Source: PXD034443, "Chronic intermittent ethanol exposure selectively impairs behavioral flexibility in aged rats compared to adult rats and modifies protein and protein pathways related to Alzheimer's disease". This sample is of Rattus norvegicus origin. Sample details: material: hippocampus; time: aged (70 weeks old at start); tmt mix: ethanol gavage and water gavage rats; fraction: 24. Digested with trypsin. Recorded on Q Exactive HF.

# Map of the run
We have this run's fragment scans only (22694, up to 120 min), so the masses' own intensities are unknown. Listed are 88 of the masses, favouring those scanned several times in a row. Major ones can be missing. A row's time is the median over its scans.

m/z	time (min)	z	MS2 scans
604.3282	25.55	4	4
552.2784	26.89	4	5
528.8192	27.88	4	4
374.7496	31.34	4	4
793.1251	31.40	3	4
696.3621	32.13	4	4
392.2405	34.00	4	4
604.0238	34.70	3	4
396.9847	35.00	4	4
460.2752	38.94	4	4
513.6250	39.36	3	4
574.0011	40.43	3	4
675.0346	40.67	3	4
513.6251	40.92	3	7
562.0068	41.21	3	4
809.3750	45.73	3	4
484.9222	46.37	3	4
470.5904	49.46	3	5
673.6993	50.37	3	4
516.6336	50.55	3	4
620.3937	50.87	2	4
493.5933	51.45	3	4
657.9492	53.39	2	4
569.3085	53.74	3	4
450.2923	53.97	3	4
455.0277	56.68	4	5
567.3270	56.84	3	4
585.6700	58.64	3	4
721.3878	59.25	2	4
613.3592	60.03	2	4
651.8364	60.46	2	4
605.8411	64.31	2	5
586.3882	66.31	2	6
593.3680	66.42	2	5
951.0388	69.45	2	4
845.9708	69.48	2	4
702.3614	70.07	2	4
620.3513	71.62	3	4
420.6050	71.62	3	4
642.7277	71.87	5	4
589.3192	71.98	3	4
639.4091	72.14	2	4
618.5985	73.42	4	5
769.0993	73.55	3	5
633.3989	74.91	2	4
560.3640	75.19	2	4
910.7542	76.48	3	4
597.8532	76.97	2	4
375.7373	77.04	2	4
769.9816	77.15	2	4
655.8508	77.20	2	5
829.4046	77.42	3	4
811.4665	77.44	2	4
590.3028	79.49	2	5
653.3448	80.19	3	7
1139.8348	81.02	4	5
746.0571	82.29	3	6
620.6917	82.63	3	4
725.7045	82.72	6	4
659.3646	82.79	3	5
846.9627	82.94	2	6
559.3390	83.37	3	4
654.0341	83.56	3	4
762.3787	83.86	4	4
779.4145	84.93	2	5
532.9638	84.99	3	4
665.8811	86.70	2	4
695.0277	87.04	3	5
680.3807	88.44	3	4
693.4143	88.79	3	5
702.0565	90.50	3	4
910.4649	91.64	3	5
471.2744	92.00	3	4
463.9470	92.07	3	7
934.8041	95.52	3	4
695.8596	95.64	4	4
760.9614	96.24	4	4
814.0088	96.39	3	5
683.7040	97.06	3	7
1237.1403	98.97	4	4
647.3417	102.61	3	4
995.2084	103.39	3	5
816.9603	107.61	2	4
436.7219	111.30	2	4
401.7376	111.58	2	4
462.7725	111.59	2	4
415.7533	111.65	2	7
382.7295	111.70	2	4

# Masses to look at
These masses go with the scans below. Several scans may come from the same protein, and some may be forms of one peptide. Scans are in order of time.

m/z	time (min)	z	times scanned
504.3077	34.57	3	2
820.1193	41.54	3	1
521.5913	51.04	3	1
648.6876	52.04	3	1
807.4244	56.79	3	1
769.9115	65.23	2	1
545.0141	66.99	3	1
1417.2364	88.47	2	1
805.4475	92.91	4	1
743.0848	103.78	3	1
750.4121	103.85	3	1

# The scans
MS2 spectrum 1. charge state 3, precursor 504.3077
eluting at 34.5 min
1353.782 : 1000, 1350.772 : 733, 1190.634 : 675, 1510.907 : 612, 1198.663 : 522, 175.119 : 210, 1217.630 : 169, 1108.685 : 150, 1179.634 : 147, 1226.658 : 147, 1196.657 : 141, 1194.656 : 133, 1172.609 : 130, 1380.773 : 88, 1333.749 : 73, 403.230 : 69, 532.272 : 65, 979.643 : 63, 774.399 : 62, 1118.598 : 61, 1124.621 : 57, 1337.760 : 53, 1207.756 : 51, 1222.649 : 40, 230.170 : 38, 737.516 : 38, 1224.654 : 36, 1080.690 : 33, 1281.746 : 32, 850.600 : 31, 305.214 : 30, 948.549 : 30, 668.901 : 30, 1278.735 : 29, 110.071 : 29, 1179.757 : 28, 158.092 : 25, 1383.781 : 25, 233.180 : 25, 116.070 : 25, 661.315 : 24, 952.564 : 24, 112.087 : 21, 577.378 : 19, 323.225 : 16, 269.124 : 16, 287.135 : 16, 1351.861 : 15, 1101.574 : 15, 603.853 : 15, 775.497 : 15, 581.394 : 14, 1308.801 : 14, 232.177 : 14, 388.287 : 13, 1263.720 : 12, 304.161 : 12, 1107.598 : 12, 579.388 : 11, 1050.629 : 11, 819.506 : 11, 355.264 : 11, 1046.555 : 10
Assignments:
175.12	y1 +R
304.16	y2 +E
403.23	y3 +V
532.27	y4 +E
661.32	y5 +E
774.40	y6 +L
737.52	b1 +(+304.21)-K(+304.21)
850.60	b2 +L
979.64	b3 +E
1108.69	b4 +E
1207.76	b5 +V
668.90	b6++ +E
158.09	y1-NH3
287.14	y2-NH3
1080.69	a4
1179.76	a5
1510.91	precursor
112.09	immonium R-NH3
305.21	intact tag
Best candidate: (+304.21)-K(+304.21)LEEVER (0.90)

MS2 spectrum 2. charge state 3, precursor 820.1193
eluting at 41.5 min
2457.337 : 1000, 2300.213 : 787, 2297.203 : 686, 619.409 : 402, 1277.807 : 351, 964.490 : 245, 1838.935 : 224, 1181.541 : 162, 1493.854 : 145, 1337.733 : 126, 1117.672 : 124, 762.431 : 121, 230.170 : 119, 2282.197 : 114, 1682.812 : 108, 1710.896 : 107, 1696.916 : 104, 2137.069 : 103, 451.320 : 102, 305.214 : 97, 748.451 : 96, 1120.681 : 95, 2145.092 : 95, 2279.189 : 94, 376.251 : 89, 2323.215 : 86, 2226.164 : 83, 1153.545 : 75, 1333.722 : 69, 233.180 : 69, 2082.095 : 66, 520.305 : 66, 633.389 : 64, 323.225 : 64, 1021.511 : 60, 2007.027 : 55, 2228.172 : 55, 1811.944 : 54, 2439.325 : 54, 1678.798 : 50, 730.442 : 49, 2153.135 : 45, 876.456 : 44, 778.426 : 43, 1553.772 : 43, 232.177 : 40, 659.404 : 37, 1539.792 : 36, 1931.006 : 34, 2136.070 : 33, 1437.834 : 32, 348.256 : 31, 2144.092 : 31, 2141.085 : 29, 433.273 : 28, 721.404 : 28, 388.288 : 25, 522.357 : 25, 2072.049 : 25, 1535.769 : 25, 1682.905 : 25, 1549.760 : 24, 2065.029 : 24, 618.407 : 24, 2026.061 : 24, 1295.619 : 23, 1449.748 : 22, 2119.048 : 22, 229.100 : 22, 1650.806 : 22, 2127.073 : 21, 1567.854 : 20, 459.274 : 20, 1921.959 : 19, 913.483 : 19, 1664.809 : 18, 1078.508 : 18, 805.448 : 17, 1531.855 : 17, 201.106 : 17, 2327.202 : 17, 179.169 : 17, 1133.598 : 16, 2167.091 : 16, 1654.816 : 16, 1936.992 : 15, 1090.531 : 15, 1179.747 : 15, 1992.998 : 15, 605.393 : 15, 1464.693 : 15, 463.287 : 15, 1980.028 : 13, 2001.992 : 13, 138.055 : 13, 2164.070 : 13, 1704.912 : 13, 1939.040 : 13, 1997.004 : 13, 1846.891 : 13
Assignments:
451.32	y1 +K(+304.21)
522.36	y2 +A
619.41	y3 +P
748.45	y4 +E
1277.81	y6 +PK(+304.21)
1437.83	y7 +C(+57.02)
805.45	y9++ +DG
1696.92	y10 +S
913.48	y11++ +E
1939.04	y12 +L
2026.06	y13 +S
376.25	b1 +(+304.21)-A
433.27	b2 +G
520.31	b3 +S
633.39	b4 +L
762.43	b5 +E
964.49	b7 +SD
1021.51	b8 +G
1181.54	b9 +C(+57.02)
1710.90	b11 +PK(+304.21)
1936.99	b13 +EP
730.44	y4-H2O
348.26	a1
605.39	a4
1153.55	a9
1682.91	a11
659.40	PK(+304.21)E internal
305.21	intact tag
Best candidate: (+304.21)-AGSLESDGC(+57.02)PK(+304.21)EPAK(+304.21) (0.99)

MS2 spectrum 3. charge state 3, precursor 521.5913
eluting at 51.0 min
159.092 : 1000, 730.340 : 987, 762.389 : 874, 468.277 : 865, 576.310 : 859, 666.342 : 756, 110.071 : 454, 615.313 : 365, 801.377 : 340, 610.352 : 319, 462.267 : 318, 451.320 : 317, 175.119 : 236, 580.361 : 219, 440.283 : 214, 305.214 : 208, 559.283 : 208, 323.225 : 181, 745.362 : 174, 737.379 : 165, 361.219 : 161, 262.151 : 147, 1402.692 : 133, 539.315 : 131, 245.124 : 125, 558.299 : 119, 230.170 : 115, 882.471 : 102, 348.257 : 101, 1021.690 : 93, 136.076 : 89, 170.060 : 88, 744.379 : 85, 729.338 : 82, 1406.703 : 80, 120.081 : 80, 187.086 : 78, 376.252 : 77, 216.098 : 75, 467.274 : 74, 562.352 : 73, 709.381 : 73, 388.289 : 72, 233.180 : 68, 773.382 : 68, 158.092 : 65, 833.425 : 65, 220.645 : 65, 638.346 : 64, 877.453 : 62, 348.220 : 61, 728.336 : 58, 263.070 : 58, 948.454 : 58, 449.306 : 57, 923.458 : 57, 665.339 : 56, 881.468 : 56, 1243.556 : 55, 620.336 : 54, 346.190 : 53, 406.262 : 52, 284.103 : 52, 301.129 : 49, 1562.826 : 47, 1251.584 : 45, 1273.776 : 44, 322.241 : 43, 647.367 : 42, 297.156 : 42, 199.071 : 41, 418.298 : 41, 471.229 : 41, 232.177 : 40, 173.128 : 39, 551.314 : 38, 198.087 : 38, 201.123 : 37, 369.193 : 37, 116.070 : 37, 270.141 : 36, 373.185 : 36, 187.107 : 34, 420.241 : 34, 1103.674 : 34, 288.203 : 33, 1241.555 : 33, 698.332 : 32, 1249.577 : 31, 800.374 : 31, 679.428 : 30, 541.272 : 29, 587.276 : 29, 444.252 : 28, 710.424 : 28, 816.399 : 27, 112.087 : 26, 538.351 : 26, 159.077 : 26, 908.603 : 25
Assignments:
175.12	y1 +R
262.15	y2 +S
361.22	y3 +V
462.27	y4 +T
576.31	y5 +N
762.39	y6 +W
833.43	y7 +A
948.45	y8 +D
468.28	b1 +(+304.21)-Y
615.31	b2 +M(+15.99)
730.34	b3 +D
801.38	b4 +A
158.09	y1-NH3
245.12	y2-NH3
444.25	y4-H2O
558.30	y5-H2O
559.28	y5-NH3
744.38	y6-H2O
745.36	y6-NH3
373.19	y6-NH3++
816.40	y7-NH3
551.31	b2-CH4SO
666.34	b3-CH4SO
737.38	b4-CH4SO
923.46	b5-CH4SO
440.28	a1
773.38	a4
173.13	TV-CO internal
187.11	VS internal
198.09	NT-H2O internal
201.12	TV internal
216.10	NT internal
263.07	M(+15.99)D internal
301.13	WN internal
112.09	immonium R-NH3
136.08	immonium Y
159.09	immonium W
305.21	intact tag
Best candidate: (+304.21)-YM(+15.99)DAWNTVSR (0.99)

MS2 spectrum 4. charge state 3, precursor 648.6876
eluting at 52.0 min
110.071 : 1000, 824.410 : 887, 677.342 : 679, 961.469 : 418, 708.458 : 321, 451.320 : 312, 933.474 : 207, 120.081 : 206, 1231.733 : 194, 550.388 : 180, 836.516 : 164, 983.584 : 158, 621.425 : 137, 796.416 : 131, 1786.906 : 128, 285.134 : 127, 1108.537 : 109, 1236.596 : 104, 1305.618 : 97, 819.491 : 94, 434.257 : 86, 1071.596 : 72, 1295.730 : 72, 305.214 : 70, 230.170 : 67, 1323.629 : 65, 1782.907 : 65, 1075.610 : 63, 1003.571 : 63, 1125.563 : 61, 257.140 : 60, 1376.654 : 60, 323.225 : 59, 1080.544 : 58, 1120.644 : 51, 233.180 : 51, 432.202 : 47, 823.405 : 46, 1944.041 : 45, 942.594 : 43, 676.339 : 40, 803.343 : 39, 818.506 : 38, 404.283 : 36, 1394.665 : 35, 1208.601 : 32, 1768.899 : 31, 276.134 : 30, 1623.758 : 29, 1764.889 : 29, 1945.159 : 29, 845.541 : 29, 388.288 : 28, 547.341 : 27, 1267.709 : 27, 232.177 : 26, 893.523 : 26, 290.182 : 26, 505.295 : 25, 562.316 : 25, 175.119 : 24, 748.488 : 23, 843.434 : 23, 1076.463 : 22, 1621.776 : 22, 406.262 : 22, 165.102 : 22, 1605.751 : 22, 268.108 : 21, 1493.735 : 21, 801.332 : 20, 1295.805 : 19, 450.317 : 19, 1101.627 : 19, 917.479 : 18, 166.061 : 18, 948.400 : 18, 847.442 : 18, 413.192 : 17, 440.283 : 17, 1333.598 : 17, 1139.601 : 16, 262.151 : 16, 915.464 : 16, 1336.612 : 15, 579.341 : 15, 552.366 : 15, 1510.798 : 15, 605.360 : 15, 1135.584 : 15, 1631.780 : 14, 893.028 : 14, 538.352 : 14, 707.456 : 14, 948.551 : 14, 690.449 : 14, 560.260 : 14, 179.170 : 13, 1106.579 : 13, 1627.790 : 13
Assignments:
451.32	y1 +K(+304.21)
550.39	y2 +V
621.43	y3 +A
708.46	y4 +S
836.52	y5 +Q
983.58	y6 +F
1120.64	y7 +H
1267.71	y8 +F
1510.80	y11 +AGD
434.26	b1 +(+304.21)-E
505.30	b2 +A
562.32	b3 +G
677.34	b4 +D
824.41	b5 +F
961.47	b6 +H
1108.54	b7 +F
1236.60	b8 +Q
1323.63	b9 +S
1394.67	b10 +A
1493.74	b11 +V
690.45	y4-H2O
818.51	y5-H2O
819.49	y5-NH3
1305.62	b9-H2O
1376.65	b10-H2O
406.26	a1
796.42	a5
933.47	a6
1080.54	a7
1208.60	a8
1944.04	precursor
257.14	FH-CO internal
276.13	FQ internal
285.13	FH internal
413.19	HFQ internal
432.20	FHF internal
560.26	FHFQ internal
110.07	immonium H
120.08	immonium F
305.21	intact tag
Best candidate: (+304.21)-EAGDFHFQSAVK(+304.21) (0.99)

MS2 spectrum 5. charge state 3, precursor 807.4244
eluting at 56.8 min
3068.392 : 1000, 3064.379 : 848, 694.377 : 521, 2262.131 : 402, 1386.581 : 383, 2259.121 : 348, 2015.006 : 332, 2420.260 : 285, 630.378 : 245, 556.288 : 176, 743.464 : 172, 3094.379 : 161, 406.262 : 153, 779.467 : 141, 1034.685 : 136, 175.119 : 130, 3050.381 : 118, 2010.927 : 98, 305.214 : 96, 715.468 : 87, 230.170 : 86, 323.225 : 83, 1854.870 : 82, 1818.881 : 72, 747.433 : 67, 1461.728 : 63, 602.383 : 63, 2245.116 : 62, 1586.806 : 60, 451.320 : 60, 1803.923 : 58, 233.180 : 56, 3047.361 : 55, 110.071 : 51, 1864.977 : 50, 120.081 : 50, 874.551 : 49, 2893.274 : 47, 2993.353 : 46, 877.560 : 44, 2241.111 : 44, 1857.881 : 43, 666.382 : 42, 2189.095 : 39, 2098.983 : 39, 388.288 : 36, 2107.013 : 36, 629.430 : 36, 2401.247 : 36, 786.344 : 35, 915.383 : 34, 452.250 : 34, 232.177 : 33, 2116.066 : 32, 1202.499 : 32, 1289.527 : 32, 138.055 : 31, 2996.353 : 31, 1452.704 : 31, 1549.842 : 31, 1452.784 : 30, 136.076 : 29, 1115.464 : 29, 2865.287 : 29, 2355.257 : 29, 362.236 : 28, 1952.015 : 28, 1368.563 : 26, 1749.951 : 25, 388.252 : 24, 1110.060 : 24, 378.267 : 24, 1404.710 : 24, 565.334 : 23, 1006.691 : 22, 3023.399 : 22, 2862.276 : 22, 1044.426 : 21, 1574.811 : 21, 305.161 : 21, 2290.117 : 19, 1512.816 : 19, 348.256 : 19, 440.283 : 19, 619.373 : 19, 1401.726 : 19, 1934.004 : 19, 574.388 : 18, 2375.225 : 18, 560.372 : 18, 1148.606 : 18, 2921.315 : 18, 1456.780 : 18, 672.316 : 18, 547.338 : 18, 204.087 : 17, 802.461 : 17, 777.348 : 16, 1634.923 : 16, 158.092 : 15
Assignments:
175.12	y1 +R
556.29	y4 +SFF
786.34	y6 +DD
915.38	y7 +E
1044.43	y8 +E
1115.46	y9 +A
1202.50	y10 +S
1289.53	y11 +S
1386.58	y12 +P
1818.88	y13 +K(+304.21)
2015.01	y15 +PV
406.26	b1 +(+304.21)-T
602.38	b3 +PV
1034.69	b4 +K(+304.21)
1634.92	b10
1749.95	b11 +D
1864.98	b12 +D
1952.02	b13 +S
158.09	y1-NH3
305.16	y2-NH3
1368.56	y12-H2O
1934.00	b13-H2O
378.27	a1
574.39	a3
1006.69	a4
2420.26	precursor
629.43	PVK(+304.21) internal
120.08	immonium F
305.21	intact tag
Best candidate: (+304.21)-TPVK(+304.21)PSSAEEDDSFFR (0.99)

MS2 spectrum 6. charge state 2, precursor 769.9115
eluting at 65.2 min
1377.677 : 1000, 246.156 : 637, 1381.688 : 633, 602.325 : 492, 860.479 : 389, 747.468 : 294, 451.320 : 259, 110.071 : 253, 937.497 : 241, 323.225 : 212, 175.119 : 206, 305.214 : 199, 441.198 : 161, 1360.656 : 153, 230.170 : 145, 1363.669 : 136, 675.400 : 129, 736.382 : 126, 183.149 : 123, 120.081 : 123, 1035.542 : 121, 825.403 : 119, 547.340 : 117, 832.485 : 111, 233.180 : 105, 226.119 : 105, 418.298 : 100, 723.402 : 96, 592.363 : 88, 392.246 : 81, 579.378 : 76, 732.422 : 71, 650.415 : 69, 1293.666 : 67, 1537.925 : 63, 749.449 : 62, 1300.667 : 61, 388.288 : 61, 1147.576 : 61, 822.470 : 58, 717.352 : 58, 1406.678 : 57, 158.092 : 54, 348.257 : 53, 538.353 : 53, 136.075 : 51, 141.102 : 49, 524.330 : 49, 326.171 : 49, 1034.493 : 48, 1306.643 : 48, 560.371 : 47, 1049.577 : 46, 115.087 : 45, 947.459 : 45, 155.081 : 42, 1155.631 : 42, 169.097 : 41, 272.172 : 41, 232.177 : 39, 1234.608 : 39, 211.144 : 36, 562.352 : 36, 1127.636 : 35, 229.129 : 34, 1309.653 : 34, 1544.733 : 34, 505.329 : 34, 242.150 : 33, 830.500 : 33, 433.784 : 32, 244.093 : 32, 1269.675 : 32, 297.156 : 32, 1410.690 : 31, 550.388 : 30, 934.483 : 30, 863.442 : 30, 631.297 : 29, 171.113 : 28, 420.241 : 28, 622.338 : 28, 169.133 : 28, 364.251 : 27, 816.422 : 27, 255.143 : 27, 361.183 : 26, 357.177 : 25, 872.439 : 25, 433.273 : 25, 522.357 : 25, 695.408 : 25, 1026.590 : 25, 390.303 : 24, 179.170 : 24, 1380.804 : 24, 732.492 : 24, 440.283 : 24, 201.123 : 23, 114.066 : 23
Assignments:
175.12	y1 +R
246.16	y2 +A
361.18	y3 +D
602.33	y5 +LQ
717.35	y6 +D
816.42	y7 +V
947.46	y8 +M
1034.49	y9 +S
1147.58	y10 +L
392.25	b1 +(+304.21)-S
505.33	b2 +L
592.36	b3 +S
723.40	b4 +M
822.47	b5 +V
937.50	b6 +D
1293.67	b9 +LQD
158.09	y1-NH3
229.13	y2-NH3
364.25	a1
695.41	a4
357.18	DLQ internal
305.21	intact tag
Best candidate: (+304.21)-SLSMVDLQDAR (0.99)

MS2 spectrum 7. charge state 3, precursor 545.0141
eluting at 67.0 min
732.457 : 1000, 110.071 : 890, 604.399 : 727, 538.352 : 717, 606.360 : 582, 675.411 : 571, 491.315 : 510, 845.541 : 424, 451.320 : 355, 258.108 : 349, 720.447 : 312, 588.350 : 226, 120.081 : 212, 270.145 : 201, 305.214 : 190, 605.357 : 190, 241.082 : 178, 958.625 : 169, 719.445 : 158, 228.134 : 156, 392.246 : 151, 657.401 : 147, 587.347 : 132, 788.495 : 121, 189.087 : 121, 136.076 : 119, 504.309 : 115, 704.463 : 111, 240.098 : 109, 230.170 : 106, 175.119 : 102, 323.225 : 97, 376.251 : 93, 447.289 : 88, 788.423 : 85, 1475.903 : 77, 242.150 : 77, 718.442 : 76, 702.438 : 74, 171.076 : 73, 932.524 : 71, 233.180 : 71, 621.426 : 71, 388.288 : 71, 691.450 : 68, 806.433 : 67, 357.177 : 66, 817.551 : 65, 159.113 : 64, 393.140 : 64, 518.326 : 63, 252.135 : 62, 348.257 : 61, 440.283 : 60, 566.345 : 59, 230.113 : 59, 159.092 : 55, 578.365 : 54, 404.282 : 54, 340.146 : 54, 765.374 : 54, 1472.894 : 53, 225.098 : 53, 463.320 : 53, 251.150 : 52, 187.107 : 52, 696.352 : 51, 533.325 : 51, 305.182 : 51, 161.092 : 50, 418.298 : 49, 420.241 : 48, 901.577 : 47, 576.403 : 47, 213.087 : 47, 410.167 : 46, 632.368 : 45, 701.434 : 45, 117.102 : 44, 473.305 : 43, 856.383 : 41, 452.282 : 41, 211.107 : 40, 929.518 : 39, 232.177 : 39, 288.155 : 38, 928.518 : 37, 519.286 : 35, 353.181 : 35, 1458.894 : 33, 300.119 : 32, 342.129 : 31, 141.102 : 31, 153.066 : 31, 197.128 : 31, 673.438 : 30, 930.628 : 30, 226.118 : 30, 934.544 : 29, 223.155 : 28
Assignments:
451.32	y1 +K(+304.21)
538.35	y2 +S
675.41	y3 +H
788.50	y4 +L
901.58	y5 +L
392.25	b1 +(+304.21)-S
491.32	b2 +V
604.40	b3 +L
732.46	b4 +Q
845.54	b5 +L
958.63	b6 +L
657.40	y3-H2O
473.31	b2-H2O
463.32	a2
576.40	a3
704.46	a4
817.55	a5
930.63	a6
223.16	LH-CO internal
225.10	HS internal
242.15	LQ internal
251.15	LH internal
110.07	immonium H
305.21	intact tag
Best candidate: (+304.21)-SVLQLLHSK(+304.21) (0.99)

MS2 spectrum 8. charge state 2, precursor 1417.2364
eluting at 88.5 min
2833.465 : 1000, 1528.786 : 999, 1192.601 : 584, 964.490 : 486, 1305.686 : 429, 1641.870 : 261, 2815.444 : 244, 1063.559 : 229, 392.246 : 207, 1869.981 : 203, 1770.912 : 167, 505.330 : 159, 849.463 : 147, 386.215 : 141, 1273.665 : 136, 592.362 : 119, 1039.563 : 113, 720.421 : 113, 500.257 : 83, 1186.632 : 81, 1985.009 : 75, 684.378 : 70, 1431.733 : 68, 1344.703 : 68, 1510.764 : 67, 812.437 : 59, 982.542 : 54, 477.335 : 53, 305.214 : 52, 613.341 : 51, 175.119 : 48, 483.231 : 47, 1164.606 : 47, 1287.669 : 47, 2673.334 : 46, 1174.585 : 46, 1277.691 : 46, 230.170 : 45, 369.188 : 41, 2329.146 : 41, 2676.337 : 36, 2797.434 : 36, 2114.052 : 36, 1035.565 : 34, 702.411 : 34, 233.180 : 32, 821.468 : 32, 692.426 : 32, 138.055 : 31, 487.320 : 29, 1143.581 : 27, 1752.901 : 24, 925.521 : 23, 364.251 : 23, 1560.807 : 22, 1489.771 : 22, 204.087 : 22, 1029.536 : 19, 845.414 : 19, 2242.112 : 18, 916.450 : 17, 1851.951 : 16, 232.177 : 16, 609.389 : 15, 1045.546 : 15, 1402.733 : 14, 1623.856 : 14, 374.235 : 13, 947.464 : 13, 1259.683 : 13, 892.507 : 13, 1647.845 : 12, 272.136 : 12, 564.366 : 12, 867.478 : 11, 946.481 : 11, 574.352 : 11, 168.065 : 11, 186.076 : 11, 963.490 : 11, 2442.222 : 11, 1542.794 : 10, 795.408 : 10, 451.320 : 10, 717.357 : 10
Assignments:
175.12	y1 +R
386.22	y3 +PN
500.26	y4 +N
613.34	y5 +L
684.38	y6 +A
812.44	y7 +Q
925.52	y8 +L
982.54	y9 +G
1039.56	y10 +G
1186.63	y11 +F
1273.67	y12 +S
1344.70	y13 +A
1431.73	y14 +S
1528.79	y15 +P
1641.87	y16 +L
1770.91	y17 +E
1869.98	y18 +V
1985.01	y19 +D
2114.05	y20 +E
2242.11	y21 +Q
2329.15	y22 +S
2442.22	y23 +I
392.25	b1 +(+304.21)-S
505.33	b2 +I
592.36	b3 +S
720.42	b4 +Q
849.46	b5 +E
964.49	b6 +D
1063.56	b7 +V
1192.60	b8 +E
1305.69	b9 +L
1402.73	b10 +P
1489.77	b11 +S
1560.81	b12 +A
1647.85	b13 +S
272.14	y2-NH3
369.19	y3-NH3
483.23	y4-NH3
795.41	y7-NH3
1510.76	y15-H2O
1623.86	y16-H2O
1752.90	y17-H2O
487.32	b2-H2O
574.35	b3-H2O
702.41	b4-H2O
946.48	b6-H2O
947.46	b6-NH3
1045.55	b7-H2O
1174.59	b8-H2O
1287.67	b9-H2O
1542.79	b12-H2O
364.25	a1
477.34	a2
564.37	a3
692.43	a4
821.47	a5
1035.57	a7
1164.61	a8
1277.69	a9
2833.47	precursor
305.21	intact tag
Best candidate: (+304.21)-SISQEDVELPSASFGGLQALNPNR (0.99)

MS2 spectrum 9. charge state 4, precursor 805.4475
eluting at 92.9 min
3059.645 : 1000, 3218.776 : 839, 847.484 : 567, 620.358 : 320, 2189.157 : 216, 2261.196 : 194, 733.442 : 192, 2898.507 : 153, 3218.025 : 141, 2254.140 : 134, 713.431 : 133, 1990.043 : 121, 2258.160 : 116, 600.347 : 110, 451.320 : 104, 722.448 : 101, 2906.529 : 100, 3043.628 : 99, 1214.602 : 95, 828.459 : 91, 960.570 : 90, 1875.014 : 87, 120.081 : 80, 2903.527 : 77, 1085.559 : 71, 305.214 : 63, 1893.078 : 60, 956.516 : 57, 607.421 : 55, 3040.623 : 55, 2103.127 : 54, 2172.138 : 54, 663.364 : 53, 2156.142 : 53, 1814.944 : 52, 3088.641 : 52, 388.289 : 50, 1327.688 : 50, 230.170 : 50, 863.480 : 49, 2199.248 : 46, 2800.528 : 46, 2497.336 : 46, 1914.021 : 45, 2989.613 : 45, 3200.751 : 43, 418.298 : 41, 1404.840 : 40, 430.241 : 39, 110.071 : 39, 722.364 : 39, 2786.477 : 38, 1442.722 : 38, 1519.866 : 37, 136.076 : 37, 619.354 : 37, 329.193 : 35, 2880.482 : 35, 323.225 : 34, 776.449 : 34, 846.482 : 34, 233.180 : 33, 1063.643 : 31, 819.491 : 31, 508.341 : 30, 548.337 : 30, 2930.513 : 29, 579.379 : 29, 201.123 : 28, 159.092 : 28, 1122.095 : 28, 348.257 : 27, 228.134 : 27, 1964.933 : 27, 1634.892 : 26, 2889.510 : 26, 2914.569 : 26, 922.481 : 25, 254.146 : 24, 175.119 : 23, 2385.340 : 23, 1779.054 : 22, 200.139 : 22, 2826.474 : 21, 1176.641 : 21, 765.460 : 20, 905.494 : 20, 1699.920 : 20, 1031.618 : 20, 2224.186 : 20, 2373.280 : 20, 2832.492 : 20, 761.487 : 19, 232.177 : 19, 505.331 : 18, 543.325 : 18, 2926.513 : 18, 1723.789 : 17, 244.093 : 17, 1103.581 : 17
Assignments:
451.32	y1 +K(+304.21)
607.42	y2 +R
722.45	y3 +D
1063.64	y6 +ILD
1404.84	y9 +VLE
1519.87	y10 +D
1634.89	y11 +D
2800.53	y19
722.36	b4
922.48	b6 +LS
1699.92	b10
1814.94	b11 +D
1914.02	b12 +V
2156.14	b14 +LE
2497.34	b17 +ILD
3218.78	precursor
305.21	intact tag
Best candidate: (+304.21)-NSSELSVMK(+304.21)DDVLEILDDRK(+304.21) (0.90)

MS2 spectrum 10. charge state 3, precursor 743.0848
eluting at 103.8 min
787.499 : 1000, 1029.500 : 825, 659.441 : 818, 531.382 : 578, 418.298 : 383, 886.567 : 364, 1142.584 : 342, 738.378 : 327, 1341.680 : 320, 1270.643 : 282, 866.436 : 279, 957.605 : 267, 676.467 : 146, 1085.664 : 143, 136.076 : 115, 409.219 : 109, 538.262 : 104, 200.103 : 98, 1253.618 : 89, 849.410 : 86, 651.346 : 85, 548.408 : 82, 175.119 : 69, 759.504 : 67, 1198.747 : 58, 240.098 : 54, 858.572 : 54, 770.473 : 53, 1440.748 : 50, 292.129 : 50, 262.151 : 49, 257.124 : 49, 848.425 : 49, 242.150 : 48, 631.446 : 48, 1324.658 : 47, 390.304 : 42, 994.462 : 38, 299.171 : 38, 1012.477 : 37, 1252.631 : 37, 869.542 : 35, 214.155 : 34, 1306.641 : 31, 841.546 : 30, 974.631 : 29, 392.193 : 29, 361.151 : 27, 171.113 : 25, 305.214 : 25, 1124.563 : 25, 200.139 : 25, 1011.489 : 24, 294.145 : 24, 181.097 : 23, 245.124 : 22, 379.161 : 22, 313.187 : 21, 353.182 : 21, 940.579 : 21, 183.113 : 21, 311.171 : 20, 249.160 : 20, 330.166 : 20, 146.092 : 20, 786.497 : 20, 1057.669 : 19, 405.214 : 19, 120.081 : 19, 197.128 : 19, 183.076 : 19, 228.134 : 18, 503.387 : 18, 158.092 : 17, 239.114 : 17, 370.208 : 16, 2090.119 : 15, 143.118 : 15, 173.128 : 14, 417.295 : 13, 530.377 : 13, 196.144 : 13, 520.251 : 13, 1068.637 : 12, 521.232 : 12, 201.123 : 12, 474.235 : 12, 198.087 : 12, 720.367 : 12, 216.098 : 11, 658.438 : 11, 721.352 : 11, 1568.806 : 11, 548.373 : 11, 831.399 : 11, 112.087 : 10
Assignments:
175.12	y1 +R
262.15	y2 +S
409.22	y3 +F
538.26	y4 +E
651.35	y5 +I
738.38	y6 +S
866.44	y7 +Q
1029.50	y8 +Y
1142.58	y9 +I
1270.64	y10 +Q
1341.68	y11 +A
1440.75	y12 +V
1568.81	y13 +Q
418.30	b1 +(+304.21)-L
531.38	b2 +L
659.44	b3 +Q
787.50	b4 +Q
886.57	b5 +V
957.61	b6 +A
1085.66	b7 +Q
1198.75	b8 +I
158.09	y1-NH3
245.12	y2-NH3
392.19	y3-NH3
520.25	y4-H2O
521.23	y4-NH3
720.37	y6-H2O
721.35	y6-NH3
848.43	y7-H2O
849.41	y7-NH3
1011.49	y8-H2O
1012.48	y8-NH3
1124.56	y9-H2O
1252.63	y10-H2O
1253.62	y10-NH3
1324.66	y11-NH3
770.47	b4-NH3
869.54	b5-NH3
940.58	b6-NH3
1068.64	b7-NH3
390.30	a1
503.39	a2
631.45	a3
759.50	a4
858.57	a5
1057.67	a7
143.12	VA-CO internal
171.11	VA internal
173.13	SI-CO internal
183.11	SI-H2O internal
198.09	QS-H2O internal
200.10	AQ internal
200.14	QV-CO internal
201.12	SI internal
214.16	LQ-CO internal
216.10	QS internal
228.13	QV internal
242.15	LQ internal
257.12	QQ internal
292.13	YQ internal
299.17	QVA internal
313.19	AQI internal
330.17	SIE internal
361.15	YQS-H2O internal
370.21	LQQ internal
379.16	YQS internal
405.21	QIY internal
112.09	immonium R-NH3
120.08	immonium F
136.08	immonium Y
305.21	intact tag
Best candidate: (+304.21)-LLQQVAQIYQSIEFSR (0.99)

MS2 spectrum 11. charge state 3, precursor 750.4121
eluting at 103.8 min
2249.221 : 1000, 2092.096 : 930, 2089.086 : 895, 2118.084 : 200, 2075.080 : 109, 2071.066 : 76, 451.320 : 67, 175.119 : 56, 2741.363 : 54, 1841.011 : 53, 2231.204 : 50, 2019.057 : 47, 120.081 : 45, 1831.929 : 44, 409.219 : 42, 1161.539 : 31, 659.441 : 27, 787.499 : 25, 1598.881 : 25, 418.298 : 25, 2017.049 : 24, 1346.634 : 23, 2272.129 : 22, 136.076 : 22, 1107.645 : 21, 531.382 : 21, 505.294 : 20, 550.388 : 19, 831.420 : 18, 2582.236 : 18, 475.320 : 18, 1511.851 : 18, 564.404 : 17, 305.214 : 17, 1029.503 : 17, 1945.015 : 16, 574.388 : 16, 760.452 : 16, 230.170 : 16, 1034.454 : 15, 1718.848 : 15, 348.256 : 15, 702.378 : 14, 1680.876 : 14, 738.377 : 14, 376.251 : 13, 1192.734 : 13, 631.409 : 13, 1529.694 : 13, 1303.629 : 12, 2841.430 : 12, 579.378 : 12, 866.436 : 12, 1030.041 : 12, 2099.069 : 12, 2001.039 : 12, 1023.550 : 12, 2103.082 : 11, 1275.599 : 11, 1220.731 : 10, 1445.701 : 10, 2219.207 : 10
Assignments: no ion series assigned
Best candidate: none found

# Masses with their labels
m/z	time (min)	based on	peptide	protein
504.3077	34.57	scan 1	(+304.21)-K(+304.21)LEEVER	Eif3a
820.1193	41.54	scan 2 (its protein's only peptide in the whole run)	(+304.21)-AGSLESDGC(+57.02)PK(+304.21)EPAK(+304.21)	Mecp2 (rests on one peptide)
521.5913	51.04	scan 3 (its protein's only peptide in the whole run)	(+304.21)-YM(+15.99)DAWNTVSR	Timm13 (rests on one peptide)
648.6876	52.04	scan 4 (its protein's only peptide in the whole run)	(+304.21)-EAGDFHFQSAVK(+304.21)	Ptpn23 (rests on one peptide)
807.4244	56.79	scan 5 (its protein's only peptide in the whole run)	(+304.21)-TPVK(+304.21)PSSAEEDDSFFR	Aff4 (rests on one peptide)
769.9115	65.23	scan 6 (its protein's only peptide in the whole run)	(+304.21)-SLSMVDLQDAR	Dab2ip (rests on one peptide)
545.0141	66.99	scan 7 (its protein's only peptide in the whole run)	(+304.21)-SVLQLLHSK(+304.21)	Armc9 (rests on one peptide)
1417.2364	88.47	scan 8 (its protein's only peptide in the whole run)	(+304.21)-SISQEDVELPSASFGGLQALNPNR	Fam163b (rests on one peptide)
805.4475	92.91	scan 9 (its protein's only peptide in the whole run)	(+304.21)-NSSELSVMK(+304.21)DDVLEILDDRK(+304.21)	Eps8 (rests on one peptide)
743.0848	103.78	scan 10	(+304.21)-LLQQVAQIYQSIEFSR	Eif3a
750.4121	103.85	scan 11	no label	-

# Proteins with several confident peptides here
- Scans 1 and 10: 2 peptides of Eukaryotic translation initiation factor 3 subunit A (Eif3a, Q1JU68). These scans cover residues 439-454 and 850-856 of its 1354 residues.